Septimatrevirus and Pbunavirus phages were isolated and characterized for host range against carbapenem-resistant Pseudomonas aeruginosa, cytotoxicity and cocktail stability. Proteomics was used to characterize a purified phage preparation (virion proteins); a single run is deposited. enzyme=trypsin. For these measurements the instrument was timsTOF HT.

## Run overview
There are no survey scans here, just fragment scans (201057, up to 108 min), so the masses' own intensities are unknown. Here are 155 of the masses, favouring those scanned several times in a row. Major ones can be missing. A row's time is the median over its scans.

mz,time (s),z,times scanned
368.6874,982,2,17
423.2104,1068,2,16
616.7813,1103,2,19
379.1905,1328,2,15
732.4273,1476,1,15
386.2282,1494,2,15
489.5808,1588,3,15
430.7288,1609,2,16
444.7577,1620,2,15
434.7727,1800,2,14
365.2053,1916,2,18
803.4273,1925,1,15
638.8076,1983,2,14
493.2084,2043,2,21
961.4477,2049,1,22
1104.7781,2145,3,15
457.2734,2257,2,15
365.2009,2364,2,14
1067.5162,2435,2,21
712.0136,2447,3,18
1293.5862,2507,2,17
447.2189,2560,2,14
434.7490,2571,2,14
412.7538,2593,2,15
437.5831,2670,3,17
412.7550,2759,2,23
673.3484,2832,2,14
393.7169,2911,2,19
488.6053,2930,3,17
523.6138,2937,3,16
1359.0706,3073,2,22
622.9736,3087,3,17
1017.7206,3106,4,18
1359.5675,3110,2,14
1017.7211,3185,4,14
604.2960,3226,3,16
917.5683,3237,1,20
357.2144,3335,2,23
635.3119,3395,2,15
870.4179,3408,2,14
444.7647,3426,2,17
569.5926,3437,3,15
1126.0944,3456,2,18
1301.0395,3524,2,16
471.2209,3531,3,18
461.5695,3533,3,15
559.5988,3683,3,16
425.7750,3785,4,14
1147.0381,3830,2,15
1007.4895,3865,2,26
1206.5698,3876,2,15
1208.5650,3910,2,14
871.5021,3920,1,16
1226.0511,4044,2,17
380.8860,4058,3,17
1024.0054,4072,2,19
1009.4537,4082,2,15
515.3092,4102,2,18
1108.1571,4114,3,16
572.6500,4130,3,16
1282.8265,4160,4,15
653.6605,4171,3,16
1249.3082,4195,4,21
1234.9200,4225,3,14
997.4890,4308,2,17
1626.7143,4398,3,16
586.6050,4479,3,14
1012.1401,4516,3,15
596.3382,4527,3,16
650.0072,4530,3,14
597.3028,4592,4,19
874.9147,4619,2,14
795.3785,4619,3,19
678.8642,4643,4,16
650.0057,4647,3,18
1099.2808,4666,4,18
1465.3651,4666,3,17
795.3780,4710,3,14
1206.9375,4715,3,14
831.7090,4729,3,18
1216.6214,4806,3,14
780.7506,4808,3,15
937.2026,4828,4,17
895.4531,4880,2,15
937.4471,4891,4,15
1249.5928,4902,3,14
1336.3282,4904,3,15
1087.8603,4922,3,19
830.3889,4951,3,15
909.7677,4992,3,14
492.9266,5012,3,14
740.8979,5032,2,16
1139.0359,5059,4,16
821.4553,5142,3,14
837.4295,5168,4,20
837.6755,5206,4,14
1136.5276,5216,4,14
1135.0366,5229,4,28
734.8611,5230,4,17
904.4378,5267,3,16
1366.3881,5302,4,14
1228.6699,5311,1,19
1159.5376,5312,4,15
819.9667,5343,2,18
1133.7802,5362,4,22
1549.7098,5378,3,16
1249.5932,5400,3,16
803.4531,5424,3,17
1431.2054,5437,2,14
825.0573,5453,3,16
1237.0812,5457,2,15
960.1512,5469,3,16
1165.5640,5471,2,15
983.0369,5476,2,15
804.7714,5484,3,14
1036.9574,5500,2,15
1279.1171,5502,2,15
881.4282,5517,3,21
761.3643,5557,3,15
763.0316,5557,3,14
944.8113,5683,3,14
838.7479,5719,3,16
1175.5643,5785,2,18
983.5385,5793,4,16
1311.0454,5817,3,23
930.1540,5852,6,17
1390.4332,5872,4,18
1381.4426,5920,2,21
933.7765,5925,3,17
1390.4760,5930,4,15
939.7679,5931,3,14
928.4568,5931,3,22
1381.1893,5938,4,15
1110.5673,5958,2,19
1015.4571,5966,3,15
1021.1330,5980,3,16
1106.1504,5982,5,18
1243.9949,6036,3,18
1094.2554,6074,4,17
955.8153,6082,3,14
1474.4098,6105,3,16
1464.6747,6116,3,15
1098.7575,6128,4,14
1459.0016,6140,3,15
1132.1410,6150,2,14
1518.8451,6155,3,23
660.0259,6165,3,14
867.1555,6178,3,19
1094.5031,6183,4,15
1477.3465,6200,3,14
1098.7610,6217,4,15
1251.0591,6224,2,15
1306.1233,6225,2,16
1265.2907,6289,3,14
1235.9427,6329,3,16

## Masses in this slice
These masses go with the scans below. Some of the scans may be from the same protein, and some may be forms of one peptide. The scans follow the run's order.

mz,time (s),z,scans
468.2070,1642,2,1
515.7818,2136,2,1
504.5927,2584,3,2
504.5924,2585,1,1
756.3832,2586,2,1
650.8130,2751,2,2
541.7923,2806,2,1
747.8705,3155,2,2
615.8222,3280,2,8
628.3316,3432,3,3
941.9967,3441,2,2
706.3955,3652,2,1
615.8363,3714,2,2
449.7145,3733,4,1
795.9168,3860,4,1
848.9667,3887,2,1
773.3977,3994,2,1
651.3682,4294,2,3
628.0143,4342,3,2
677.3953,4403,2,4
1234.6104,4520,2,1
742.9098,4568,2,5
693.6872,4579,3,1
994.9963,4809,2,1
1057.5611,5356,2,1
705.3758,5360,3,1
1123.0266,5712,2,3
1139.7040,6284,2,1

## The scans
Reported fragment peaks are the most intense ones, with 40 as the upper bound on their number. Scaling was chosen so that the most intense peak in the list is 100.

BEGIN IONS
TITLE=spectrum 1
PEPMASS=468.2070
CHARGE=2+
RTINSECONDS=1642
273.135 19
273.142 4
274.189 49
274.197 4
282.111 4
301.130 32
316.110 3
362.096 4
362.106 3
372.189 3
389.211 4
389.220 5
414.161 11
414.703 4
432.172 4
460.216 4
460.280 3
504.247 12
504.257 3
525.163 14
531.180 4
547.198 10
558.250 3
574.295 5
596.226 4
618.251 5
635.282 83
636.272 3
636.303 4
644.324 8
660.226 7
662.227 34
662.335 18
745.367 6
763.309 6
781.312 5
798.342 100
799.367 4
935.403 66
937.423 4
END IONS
Call: HYMDDVR - 99%
What each peak is: a2 = 273.135 | y2 = 274.189 | b2 = 301.130 | y3-NH3 = 372.189 | y3 = 389.211 | b3-H2O = 414.161 | b3 = 432.172 | y4 = 504.247 | internal YMDD = 525.163 | b4 = 547.198 | y5-NH3 = 618.251 | y5 = 635.282 | b5 = 662.227 | y6-NH3 = 781.312 | y6 = 798.342 | parent = 935.403

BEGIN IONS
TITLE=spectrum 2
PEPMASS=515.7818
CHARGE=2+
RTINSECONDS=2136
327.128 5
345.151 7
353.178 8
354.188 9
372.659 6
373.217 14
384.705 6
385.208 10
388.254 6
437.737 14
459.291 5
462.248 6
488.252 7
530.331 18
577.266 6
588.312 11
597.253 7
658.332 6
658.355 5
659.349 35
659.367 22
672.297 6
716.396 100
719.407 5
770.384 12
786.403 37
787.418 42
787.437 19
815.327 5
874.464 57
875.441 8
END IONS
Call: GVSAGEAAQLK - 99%
What each peak is: y8-H2O++ = 385.208 | y3 = 388.254 | y9++ = 437.737 | y4 = 459.291 | y5 = 530.331 | y6 = 659.367 | y7 = 716.396 | y8 = 787.437 | y9 = 874.464

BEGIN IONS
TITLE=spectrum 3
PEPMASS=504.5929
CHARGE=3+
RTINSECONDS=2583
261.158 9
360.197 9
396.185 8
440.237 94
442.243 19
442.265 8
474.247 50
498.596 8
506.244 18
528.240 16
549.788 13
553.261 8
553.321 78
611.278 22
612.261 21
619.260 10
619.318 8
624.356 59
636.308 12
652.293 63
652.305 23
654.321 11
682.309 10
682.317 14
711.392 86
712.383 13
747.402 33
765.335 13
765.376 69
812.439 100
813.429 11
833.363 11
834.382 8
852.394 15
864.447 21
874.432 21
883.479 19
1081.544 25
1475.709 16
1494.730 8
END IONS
Call: QGDLNTATSALGHAR - 99%
What each peak is: b4-H2O = 396.185 | y4 = 440.237 | y9++ = 442.243 | b5 = 528.240 | y11++ = 549.788 | y5 = 553.321 | b6-H2O = 611.278 | b6-NH3 = 612.261 | y6 = 624.356 | b7-H2O = 682.317 | y7 = 711.392 | y8 = 812.439 | y9 = 883.479 | y11-NH3 = 1081.544

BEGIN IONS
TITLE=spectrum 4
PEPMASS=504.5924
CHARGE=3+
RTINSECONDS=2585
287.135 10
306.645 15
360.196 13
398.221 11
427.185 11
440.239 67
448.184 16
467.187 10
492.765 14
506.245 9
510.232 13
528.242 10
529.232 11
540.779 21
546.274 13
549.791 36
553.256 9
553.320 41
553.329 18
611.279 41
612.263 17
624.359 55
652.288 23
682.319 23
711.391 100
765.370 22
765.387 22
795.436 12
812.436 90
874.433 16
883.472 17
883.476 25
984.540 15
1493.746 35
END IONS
The same precursor as scan 3 and at about the same time. Recurring here: that scan's b5, y4, y5, y6, y7, y8, y9 and y11++.
Call: QGDLNTATSALGHAR - 99%
What each peak is: internal NTA = 287.135 | y4 = 440.239 | y10++ = 492.765 | b5-H2O = 510.232 | b5 = 528.242 | y11-H2O++ = 540.779 | y11++ = 549.791 | y5 = 553.320 | b6-H2O = 611.279 | b6-NH3 = 612.263 | y6 = 624.359 | b7-H2O = 682.319 | y7 = 711.391 | y8 = 812.436 | y9 = 883.476

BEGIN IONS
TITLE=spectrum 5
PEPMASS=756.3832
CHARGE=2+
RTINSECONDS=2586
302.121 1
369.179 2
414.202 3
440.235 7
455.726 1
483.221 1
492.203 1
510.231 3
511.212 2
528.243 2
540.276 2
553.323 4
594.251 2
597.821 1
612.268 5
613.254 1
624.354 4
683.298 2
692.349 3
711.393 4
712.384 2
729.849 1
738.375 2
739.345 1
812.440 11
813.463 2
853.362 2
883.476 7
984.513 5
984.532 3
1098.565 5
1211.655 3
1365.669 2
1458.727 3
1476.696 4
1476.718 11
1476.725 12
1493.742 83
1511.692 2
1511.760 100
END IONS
The same neutral mass as scan 4, in a different charge state and at about the same time. The peaks in common include that scan's b5, y4, y5, y6, y7, y8 and y9.
Call: QGDLNTATSALGHAR - 99%
What each peak is: b4 = 414.202 | y4 = 440.235 | b5-H2O = 510.231 | b5-NH3 = 511.212 | b5 = 528.243 | y5 = 553.323 | y12-NH3++ = 597.821 | b6-NH3 = 612.268 | y6 = 624.354 | b7-NH3 = 683.298 | y14++ = 692.349 | y7 = 711.393 | y8 = 812.440 | y9 = 883.476 | y10 = 984.513 | y11 = 1098.565 | y12 = 1211.655 | y14-H2O = 1365.669 | parent = 1511.760

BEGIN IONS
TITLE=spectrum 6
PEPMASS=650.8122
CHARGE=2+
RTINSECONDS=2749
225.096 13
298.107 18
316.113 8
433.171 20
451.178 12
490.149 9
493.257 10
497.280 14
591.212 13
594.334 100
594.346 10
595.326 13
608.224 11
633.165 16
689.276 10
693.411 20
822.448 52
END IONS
Call: EGEYEVPRPQP - 99%
What each peak is: b3-H2O = 298.107 | b3 = 316.113 | y8++ = 493.257 | y4 = 497.280 | y5 = 594.334 | b5 = 608.224 | b6-H2O = 689.276 | y6 = 693.411 | y7 = 822.448

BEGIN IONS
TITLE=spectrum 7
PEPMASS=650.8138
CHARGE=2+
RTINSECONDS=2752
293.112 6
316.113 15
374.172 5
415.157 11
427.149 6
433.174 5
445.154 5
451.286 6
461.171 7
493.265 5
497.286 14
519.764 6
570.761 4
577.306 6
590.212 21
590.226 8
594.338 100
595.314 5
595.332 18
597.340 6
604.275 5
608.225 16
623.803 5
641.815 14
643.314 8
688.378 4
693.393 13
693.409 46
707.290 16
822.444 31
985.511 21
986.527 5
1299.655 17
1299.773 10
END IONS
Same precursor as scan 6 and at about the same time. Shared peaks include that scan's b3, b5, y4, y5, y6, y7 and y8++.
Call: EGEYEVPRPQP - 99%
What each peak is: internal EY = 293.112 | b3 = 316.113 | b4-H2O = 461.171 | y8++ = 493.265 | y4 = 497.286 | y5-NH3 = 577.306 | b5-H2O = 590.212 | y5 = 594.338 | b5 = 608.225 | parent-H2O++ = 641.815 | y6 = 693.409 | b6 = 707.290 | y7 = 822.444 | y8 = 985.511

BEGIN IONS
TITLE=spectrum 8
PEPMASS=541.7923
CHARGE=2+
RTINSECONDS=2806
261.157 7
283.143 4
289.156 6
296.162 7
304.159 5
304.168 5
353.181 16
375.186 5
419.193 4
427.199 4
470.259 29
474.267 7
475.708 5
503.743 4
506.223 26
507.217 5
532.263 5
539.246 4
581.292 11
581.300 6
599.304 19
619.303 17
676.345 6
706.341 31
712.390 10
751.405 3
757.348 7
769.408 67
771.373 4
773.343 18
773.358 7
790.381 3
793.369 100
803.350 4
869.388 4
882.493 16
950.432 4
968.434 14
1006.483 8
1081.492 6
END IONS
Call: EALGLEPEPK - 99%
What each peak is: b3-H2O = 296.162 | b4-H2O = 353.181 | y4 = 470.259 | y5-H2O = 581.292 | y5 = 599.304 | y6 = 712.390 | y7-H2O = 751.405 | y7 = 769.408 | y8 = 882.493

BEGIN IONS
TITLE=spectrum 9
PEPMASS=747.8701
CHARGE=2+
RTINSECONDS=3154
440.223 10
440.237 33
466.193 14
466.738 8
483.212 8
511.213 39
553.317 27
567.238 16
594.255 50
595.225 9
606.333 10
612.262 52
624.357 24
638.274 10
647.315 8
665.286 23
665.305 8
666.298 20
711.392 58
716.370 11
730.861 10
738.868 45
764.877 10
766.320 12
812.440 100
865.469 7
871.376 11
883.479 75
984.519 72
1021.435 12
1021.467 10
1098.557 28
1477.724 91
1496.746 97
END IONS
Against scan 5, the neutral mass is about 17.03 Da lighter. The peaks in common include that scan's y4, y5, y6, y7, y8, y9, y10 and y11. Shifted by that mass: that scan's b5 to 511.213.
Call: [Gln->pyro-Glu]-QGDLNTATSALGHAR - 99%
What each peak is: y4 = 440.237 | b5 = 511.213 | y5 = 553.317 | b6-H2O = 594.255 | b6-NH3 = 595.225 | y12++ = 606.333 | b6 = 612.262 | y6 = 624.357 | b7-H2O = 665.286 | y7 = 711.392 | parent-H2O++ = 738.868 | y8 = 812.440 | y9-H2O = 865.469 | b9 = 871.376 | y9 = 883.479 | y10 = 984.519 | y11 = 1098.557

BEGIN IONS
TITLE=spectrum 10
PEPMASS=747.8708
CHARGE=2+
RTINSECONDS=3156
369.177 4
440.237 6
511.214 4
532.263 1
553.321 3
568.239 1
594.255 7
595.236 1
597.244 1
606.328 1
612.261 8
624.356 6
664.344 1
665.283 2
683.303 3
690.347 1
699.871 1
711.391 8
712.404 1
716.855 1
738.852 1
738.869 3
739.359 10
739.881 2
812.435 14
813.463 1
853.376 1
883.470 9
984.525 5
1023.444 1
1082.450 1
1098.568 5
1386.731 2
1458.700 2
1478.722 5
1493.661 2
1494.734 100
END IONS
The same precursor as scan 9 and at about the same time. The peaks in common include scan 9's y5, y6, y7, y8, y9, y10, y11 and y12++.
Call: [Gln->pyro-Glu]-QGDLNTATSALGHAR - 99%
What each peak is: y4 = 440.237 | b5 = 511.214 | y5 = 553.321 | b6-H2O = 594.255 | b6-NH3 = 595.236 | y12++ = 606.328 | b6 = 612.261 | y6 = 624.356 | b7-H2O = 665.283 | b7 = 683.303 | y7 = 711.391 | parent-H2O++ = 738.869 | parent-NH3++ = 739.359 | y8 = 812.435 | b9-H2O = 853.376 | y9 = 883.470 | y10 = 984.525 | y11 = 1098.568 | parent = 1494.734

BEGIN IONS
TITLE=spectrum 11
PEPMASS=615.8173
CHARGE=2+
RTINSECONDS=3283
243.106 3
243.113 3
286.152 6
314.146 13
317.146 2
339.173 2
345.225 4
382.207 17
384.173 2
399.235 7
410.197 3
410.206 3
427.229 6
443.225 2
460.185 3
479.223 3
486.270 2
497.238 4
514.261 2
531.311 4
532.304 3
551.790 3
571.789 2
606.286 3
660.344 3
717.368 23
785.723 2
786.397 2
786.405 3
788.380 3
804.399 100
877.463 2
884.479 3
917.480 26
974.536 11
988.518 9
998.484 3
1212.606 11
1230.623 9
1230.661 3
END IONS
Call: AGNAISGEWIGR - 99%
What each peak is: b3 = 243.106 | a4 = 286.152 | b4 = 314.146 | y3 = 345.225 | a5 = 399.235 | b5-NH3 = 410.206 | b5 = 427.229 | internal SGEW = 460.185 | a6 = 486.270 | b6-NH3 = 497.238 | b6 = 514.261 | y4 = 531.311 | y10++ = 551.790 | y11-NH3++ = 571.789 | y5 = 660.344 | y6 = 717.368 | y7-H2O = 786.397 | y7 = 804.399 | y8 = 917.480 | y9 = 988.518 | parent = 1230.623

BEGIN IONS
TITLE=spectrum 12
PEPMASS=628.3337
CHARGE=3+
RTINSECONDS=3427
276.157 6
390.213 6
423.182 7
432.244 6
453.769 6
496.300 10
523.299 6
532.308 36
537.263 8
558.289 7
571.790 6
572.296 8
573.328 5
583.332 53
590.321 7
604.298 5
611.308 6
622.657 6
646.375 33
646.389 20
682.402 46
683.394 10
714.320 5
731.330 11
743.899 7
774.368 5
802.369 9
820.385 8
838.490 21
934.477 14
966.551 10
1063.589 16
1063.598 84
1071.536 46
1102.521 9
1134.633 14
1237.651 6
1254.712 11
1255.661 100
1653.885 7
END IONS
Call: NPSVSYTAPGAGVVSAIHR - 90%
What each peak is: y4 = 496.300 | y11-H2O++ = 523.299 | y11++ = 532.308 | y5 = 583.332 | y18+++ = 590.321 | parent-NH3+++ = 622.657 | y6 = 682.402 | b7-H2O = 731.330 | b8-H2O = 802.369 | b8 = 820.385 | y8 = 838.490 | y10 = 966.551 | y11 = 1063.598 | b12 = 1102.521 | y12 = 1134.633 | y17-H2O = 1653.885

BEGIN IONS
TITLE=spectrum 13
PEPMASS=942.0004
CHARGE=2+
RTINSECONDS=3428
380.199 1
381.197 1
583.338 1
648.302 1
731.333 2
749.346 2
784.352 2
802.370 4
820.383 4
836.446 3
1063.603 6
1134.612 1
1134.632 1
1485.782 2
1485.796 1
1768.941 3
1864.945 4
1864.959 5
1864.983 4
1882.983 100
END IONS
Same neutral mass as scan 12, in a different charge state and at about the same time. Shared peaks include that scan's b8, y5, y11 and y12.
Call: NPSVSYTAPGAGVVSAIHR - 90%
What each peak is: b4-H2O = 380.199 | y5 = 583.338 | b6 = 648.302 | b7-H2O = 731.333 | b7 = 749.346 | b8-H2O = 802.370 | b8 = 820.383 | y17++ = 836.446 | y11 = 1063.603 | y12 = 1134.632 | y15 = 1485.782 | y18 = 1768.941 | parent = 1882.983

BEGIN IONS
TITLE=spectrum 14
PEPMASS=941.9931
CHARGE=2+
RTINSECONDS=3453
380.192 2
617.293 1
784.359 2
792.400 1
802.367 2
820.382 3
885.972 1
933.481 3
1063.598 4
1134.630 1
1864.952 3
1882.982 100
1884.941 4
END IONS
Same neutral mass as scan 12, at another charge and at about the same time. Shared peaks include that scan's b8, y11 and y12.
Call: NPSVSYTAPGAGVVSAIHR - 60% or something unlisted - 40%
What each peak is: b4-H2O = 380.192 | b8-H2O = 802.367 | b8 = 820.382 | parent-NH3++ = 933.481 | y11 = 1063.598 | y12 = 1134.630 | parent = 1882.982

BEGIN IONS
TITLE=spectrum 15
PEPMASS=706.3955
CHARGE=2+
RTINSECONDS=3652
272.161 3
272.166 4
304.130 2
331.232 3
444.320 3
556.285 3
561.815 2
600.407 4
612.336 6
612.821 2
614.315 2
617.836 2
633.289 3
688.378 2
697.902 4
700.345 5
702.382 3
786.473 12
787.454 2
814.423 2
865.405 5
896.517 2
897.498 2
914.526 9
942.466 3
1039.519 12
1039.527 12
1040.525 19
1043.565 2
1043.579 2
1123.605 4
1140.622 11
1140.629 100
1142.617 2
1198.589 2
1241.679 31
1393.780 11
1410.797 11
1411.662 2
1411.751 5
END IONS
Call: GLTPEQGEGVIALK - 99%
What each peak is: b3 = 272.161 | y3 = 331.232 | y4 = 444.320 | y11-H2O++ = 561.815 | y6 = 600.407 | y12-H2O++ = 612.336 | y8 = 786.473 | y9-H2O = 896.517 | y9-NH3 = 897.498 | y9 = 914.526 | y10 = 1043.579 | y11-NH3 = 1123.605 | y11 = 1140.629 | y12 = 1241.679

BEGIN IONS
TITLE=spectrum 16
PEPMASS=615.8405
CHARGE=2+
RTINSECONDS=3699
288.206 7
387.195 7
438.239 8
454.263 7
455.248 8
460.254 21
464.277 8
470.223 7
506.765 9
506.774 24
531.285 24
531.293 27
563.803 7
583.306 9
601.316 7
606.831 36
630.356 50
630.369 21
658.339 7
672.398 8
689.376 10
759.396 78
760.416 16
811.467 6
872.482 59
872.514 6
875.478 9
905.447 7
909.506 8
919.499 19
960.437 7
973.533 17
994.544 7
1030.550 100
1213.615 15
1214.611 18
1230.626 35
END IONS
Call: SIGTLEVAGDLR - 99%
What each peak is: y2 = 288.206 | b5-H2O = 454.263 | y4 = 460.254 | y10-H2O++ = 506.774 | y5 = 531.285 | y11-NH3++ = 563.803 | b6-H2O = 583.306 | b6 = 601.316 | parent-H2O++ = 606.831 | y6 = 630.356 | y7 = 759.396 | y8 = 872.482 | y9 = 973.533 | y10 = 1030.550

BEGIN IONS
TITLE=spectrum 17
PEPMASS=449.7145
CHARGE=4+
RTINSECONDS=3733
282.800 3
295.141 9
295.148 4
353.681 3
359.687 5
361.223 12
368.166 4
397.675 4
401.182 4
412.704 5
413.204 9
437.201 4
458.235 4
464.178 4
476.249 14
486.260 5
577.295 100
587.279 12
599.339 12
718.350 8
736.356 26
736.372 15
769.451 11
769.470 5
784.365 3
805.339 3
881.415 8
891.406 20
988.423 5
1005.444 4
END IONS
Call: QPM[Oxidation]VFVDSPMATEATR - 50% or QPMVFVDSPM[Oxidation]ATEATR - 10% or something unlisted - 40%
What each peak is (first sequence): internal PMAT = 401.182 | y4-H2O = 458.235 | y4 = 476.249 | y5 = 577.295 | b6 = 718.350

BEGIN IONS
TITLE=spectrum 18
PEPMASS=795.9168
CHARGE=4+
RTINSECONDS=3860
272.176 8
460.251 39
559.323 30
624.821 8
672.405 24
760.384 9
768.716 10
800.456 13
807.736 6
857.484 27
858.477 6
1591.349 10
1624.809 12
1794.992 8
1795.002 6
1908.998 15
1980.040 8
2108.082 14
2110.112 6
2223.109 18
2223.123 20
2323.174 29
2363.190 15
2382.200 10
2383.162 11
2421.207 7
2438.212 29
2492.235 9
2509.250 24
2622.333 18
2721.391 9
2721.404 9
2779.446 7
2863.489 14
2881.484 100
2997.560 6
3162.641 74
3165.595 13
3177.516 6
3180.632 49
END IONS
Call: WLSTTRPDDGSAVVRPVAAQDTGGAIVGEVR - 90%
What each peak is: a2 = 272.176 | y4 = 460.251 | y5 = 559.323 | y6 = 672.405 | y8 = 800.456 | y9 = 857.484 | b15-NH3 = 1624.809 | y18 = 1794.992 | b18 = 1908.998 | b19 = 1980.040 | b20 = 2108.082 | b21 = 2223.109 | b23-H2O = 2363.190 | b24-NH3 = 2421.207 | b24 = 2438.212 | b25-NH3 = 2492.235 | b25 = 2509.250 | b26 = 2622.333 | b27 = 2721.391 | y29-H2O = 2863.489 | y29 = 2881.484 | parent = 3180.632

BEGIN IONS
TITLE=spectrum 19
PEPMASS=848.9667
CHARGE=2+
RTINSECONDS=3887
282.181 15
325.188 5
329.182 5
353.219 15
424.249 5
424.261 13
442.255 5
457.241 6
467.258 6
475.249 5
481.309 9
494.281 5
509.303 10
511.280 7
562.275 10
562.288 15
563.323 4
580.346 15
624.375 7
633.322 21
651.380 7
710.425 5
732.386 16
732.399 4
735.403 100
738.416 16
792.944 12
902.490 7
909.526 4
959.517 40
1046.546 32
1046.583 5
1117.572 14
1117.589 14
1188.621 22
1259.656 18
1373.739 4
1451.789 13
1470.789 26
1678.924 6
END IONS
Call: NLPLAAASGGLVASEQAK - 99%
What each peak is: internal PLA = 282.181 | b3 = 325.188 | y3-NH3 = 329.182 | internal PLAA = 353.219 | y4-H2O = 457.241 | y4 = 475.249 | b5 = 509.303 | y5 = 562.288 | b6-NH3 = 563.323 | b6 = 580.346 | y6 = 633.322 | b7 = 651.380 | y7 = 732.386 | y16++ = 735.403 | b8 = 738.416 | y9 = 902.490 | y10 = 959.517 | y11 = 1046.546 | b12-H2O = 1046.583 | y12 = 1117.589 | y13 = 1188.621 | y14 = 1259.656 | y16-H2O = 1451.789

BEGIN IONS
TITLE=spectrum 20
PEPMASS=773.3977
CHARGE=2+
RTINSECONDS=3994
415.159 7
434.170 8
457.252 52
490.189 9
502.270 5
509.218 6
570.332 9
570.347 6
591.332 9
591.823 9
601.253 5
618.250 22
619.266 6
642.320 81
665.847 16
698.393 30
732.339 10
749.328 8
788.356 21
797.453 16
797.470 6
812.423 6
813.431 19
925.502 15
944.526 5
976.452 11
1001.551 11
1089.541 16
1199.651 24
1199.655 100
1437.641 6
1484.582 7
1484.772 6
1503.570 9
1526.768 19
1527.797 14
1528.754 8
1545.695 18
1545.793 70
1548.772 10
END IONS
Call: AGSMPTGFVQIPNAR - 75% or something unlisted - 25%
What each peak is: y4 = 457.252 | y5 = 570.332 | y11-H2O++ = 591.332 | y11-NH3++ = 591.823 | y12++ = 665.847 | y6 = 698.393 | b8 = 749.328 | y7 = 797.470 | y8 = 944.526 | b10 = 976.452 | y9 = 1001.551 | b11 = 1089.541 | y11 = 1199.655

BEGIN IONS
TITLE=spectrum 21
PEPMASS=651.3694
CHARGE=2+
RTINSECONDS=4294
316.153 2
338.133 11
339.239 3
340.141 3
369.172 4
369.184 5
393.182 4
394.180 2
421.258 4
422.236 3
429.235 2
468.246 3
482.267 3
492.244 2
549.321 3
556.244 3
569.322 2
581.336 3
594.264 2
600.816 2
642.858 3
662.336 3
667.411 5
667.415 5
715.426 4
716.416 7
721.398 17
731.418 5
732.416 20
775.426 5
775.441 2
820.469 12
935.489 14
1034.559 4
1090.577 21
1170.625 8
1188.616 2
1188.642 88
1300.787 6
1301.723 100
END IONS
Call: LPGVDVATQFVR - 99%
What each peak is: y3 = 421.258 | y8++ = 468.246 | b5 = 482.267 | y4 = 549.321 | b6 = 581.336 | parent-NH3++ = 642.858 | y6 = 721.398 | y7 = 820.469 | y8 = 935.489 | y9 = 1034.559 | y11-H2O = 1170.625 | y11 = 1188.642 | parent = 1301.723

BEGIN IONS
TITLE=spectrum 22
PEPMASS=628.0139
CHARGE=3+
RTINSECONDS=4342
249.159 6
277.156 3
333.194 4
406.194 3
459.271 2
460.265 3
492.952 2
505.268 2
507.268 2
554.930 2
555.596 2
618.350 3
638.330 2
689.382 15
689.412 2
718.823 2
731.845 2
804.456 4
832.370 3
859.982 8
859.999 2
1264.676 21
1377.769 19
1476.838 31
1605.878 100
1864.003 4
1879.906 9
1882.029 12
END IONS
Call: YLEVLANRPPPEGLWK - 90%
What each peak is: a2 = 249.159 | b2 = 277.156 | y2 = 333.194 | b3 = 406.194 | y13+++ = 492.952 | b4 = 505.268 | b5 = 618.350 | b6 = 689.382 | y15++ = 859.982 | y11 = 1264.676 | y12 = 1377.769 | y13 = 1476.838 | y14 = 1605.878 | parent = 1882.029

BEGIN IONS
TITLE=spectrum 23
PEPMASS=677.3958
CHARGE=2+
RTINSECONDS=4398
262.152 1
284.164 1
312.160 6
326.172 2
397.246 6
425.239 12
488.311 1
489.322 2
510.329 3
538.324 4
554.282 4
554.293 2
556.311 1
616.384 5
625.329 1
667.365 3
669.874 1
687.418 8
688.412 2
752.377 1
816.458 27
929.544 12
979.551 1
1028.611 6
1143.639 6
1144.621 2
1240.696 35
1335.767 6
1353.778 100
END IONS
Call: LPDVIEAQLISR - 99%
What each peak is: y2 = 262.152 | b3 = 326.172 | a4 = 397.246 | b4 = 425.239 | a5 = 510.329 | b5 = 538.324 | internal PDVIE = 554.282 | y5 = 616.384 | b6 = 667.365 | y6 = 687.418 | y7 = 816.458 | y8 = 929.544 | b9 = 979.551 | y9 = 1028.611 | y10 = 1143.639 | y11 = 1240.696 | parent = 1353.778

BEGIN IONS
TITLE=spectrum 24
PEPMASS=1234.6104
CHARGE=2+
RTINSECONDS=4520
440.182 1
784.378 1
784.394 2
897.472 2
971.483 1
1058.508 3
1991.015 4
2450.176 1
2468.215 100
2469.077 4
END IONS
Call: GEGNVVIDLSDPTLSPDIQEQGGK - 60% or something unlisted - 40%
What each peak is: b5-NH3 = 440.182 | b8 = 784.378 | b9 = 897.472 | y9 = 971.483 | y10 = 1058.508 | parent = 2468.215

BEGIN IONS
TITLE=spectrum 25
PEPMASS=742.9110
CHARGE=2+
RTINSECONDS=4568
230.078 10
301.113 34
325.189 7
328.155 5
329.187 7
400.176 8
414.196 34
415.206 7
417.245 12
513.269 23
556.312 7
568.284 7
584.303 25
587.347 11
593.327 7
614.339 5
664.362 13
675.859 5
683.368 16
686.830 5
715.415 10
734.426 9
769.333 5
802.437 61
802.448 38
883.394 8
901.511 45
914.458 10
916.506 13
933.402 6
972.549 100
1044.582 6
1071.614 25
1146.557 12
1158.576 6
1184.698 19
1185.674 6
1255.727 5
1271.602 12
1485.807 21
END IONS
Call: NDALVAVSQGLLER - 99%
What each peak is: b2 = 230.078 | b3 = 301.113 | b4 = 414.196 | y3 = 417.245 | b5 = 513.269 | a6 = 556.312 | b6 = 584.303 | y5 = 587.347 | b7 = 683.368 | y6 = 715.415 | y7 = 802.437 | y8 = 901.511 | y9 = 972.549 | y10 = 1071.614 | y11 = 1184.698 | y12 = 1255.727

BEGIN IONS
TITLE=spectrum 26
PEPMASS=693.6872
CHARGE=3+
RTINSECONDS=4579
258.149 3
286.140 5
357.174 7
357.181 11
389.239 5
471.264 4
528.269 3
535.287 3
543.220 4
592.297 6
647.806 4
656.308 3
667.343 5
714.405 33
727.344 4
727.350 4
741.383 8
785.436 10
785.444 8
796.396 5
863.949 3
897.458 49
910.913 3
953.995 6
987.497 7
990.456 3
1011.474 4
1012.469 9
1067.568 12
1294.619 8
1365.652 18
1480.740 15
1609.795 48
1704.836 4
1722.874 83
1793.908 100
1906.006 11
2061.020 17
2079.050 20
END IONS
Call: DGLALEFHEPGQAPLDELK - 99%
What each peak is: a3 = 258.149 | b3 = 286.140 | b4 = 357.174 | y3 = 389.239 | internal EFHE = 543.220 | b12++ = 647.806 | y12++ = 667.343 | y6 = 714.405 | y7 = 785.444 | y14-H2O++ = 796.396 | y16++ = 897.458 | y17++ = 953.995 | b9 = 1012.469 | y10 = 1067.568 | b12 = 1294.619 | b13 = 1365.652 | y13 = 1480.740 | y14 = 1609.795 | y15-H2O = 1704.836 | y15 = 1722.874 | y16 = 1793.908 | parent = 2079.050

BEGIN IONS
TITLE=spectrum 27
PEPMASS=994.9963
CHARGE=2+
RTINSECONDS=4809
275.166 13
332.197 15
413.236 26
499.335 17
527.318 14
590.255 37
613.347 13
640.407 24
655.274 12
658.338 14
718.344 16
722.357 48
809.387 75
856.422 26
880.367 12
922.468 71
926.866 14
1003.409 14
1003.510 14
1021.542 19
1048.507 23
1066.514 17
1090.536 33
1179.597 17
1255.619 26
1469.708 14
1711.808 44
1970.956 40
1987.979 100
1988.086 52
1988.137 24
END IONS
Call: LYLESEMTVLSATGMSQK with an M+1 precursor - 90%
What each peak is: y7 = 722.357 | y8 = 809.387 | y16++ = 856.422 | y9 = 922.468 | y10-H2O = 1003.510 | y10 = 1021.542 | b9-H2O = 1048.507 | b9 = 1066.514 | b10 = 1179.597 | y14 = 1469.708 | y16 = 1711.808 | parent = 1987.979

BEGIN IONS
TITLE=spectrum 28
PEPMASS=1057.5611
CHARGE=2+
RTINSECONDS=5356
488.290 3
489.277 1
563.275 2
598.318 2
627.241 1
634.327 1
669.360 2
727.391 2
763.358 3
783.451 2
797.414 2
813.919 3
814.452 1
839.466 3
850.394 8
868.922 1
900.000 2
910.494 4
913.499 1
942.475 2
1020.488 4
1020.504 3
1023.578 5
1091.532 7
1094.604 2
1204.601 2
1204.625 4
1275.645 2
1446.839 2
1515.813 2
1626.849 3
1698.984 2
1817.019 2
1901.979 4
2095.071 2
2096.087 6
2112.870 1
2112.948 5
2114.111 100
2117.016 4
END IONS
Call: LQDLQQLALAGISEAETSAR - 90%
What each peak is: y5 = 563.275 | b5 = 598.318 | y6 = 634.327 | y7 = 763.358 | y16-H2O++ = 813.919 | b7 = 839.466 | y8 = 850.394 | b8 = 910.494 | y10 = 1020.488 | b9 = 1023.578 | y11 = 1091.532 | b10 = 1094.604 | y12 = 1204.625 | y13 = 1275.645 | y16-H2O = 1626.849 | parent = 2114.111

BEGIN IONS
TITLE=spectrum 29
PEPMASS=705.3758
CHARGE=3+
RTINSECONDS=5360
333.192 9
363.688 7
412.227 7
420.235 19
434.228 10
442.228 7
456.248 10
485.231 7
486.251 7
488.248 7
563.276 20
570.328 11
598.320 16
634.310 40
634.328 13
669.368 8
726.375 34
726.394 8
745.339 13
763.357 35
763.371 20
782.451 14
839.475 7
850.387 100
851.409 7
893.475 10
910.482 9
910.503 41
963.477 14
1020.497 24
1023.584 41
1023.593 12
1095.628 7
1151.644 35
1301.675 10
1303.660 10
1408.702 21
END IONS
Same neutral mass as scan 28, at another charge and at about the same time. The peaks in common include that scan's b5, b7, b8, b9, y5, y7, y8 and y10.
Call: LQDLQQLALAGISEAETSAR - 99%
What each peak is: y3 = 333.192 | y4 = 434.228 | y5 = 563.276 | a5 = 570.328 | b5 = 598.320 | y6 = 634.310 | b6 = 726.375 | y7-H2O = 745.339 | y7 = 763.357 | b7 = 839.475 | y8 = 850.387 | b8-NH3 = 893.475 | b8 = 910.503 | y9 = 963.477 | y10 = 1020.497 | b9 = 1023.584 | b11 = 1151.644

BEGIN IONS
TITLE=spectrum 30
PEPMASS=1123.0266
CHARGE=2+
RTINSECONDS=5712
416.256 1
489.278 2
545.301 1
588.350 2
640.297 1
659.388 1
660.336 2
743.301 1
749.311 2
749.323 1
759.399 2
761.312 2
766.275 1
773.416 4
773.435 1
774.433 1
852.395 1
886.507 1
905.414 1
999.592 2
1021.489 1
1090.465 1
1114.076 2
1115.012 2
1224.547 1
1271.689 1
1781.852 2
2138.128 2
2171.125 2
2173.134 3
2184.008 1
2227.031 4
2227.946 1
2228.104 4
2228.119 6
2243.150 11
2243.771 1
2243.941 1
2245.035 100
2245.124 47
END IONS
Call: GYGTLQTMAATEMMVDEIAGR - 90%
What each peak is: y4 = 416.256 | y5 = 545.301 | y6 = 660.336 | y7 = 759.399 | b8 = 852.395 | b9-H2O = 905.414 | y9 = 1021.489 | b12 = 1224.547 | parent = 2245.035

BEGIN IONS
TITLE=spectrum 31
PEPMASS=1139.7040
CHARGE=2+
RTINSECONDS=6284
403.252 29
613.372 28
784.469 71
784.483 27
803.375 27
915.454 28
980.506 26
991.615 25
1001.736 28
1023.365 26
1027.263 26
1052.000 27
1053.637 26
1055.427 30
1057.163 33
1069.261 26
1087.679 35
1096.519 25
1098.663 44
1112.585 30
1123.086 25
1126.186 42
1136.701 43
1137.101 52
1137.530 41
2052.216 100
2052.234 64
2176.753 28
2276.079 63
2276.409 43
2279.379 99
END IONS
Call: LLPIANLYSLAVLLPALGVTAR - 30% or something unlisted - 70%
What each peak is: y8 = 784.469 | b10 = 1098.663 | y20 = 2052.216

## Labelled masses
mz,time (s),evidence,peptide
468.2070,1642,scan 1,HYMDDVR
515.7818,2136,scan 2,GVSAGEAAQLK
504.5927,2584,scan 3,QGDLNTATSALGHAR
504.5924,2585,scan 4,QGDLNTATSALGHAR
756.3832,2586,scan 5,QGDLNTATSALGHAR
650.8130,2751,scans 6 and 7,EGEYEVPRPQP
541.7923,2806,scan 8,EALGLEPEPK
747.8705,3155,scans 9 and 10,[Gln->pyro-Glu]-QGDLNTATSALGHAR
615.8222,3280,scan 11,AGNAISGEWIGR
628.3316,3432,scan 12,NPSVSYTAPGAGVVSAIHR
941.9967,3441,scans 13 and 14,NPSVSYTAPGAGVVSAIHR
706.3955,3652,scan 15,GLTPEQGEGVIALK
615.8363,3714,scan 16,SIGTLEVAGDLR
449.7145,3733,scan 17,QPM[Oxidation]VFVDSPMATEATR (uncertain)
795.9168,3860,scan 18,WLSTTRPDDGSAVVRPVAAQDTGGAIVGEVR
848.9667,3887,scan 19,NLPLAAASGGLVASEQAK
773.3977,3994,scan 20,AGSMPTGFVQIPNAR (uncertain)
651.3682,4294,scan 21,LPGVDVATQFVR
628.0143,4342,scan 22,YLEVLANRPPPEGLWK
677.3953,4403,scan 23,LPDVIEAQLISR
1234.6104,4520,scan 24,GEGNVVIDLSDPTLSPDIQEQGGK (uncertain)
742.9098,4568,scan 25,NDALVAVSQGLLER
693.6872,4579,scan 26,DGLALEFHEPGQAPLDELK
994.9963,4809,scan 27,LYLESEMTVLSATGMSQK with an M+1 precursor
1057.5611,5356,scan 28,LQDLQQLALAGISEAETSAR
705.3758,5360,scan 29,LQDLQQLALAGISEAETSAR
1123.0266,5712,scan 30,GYGTLQTMAATEMMVDEIAGR
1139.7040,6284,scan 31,LLPIANLYSLAVLLPALGVTAR (only a guess)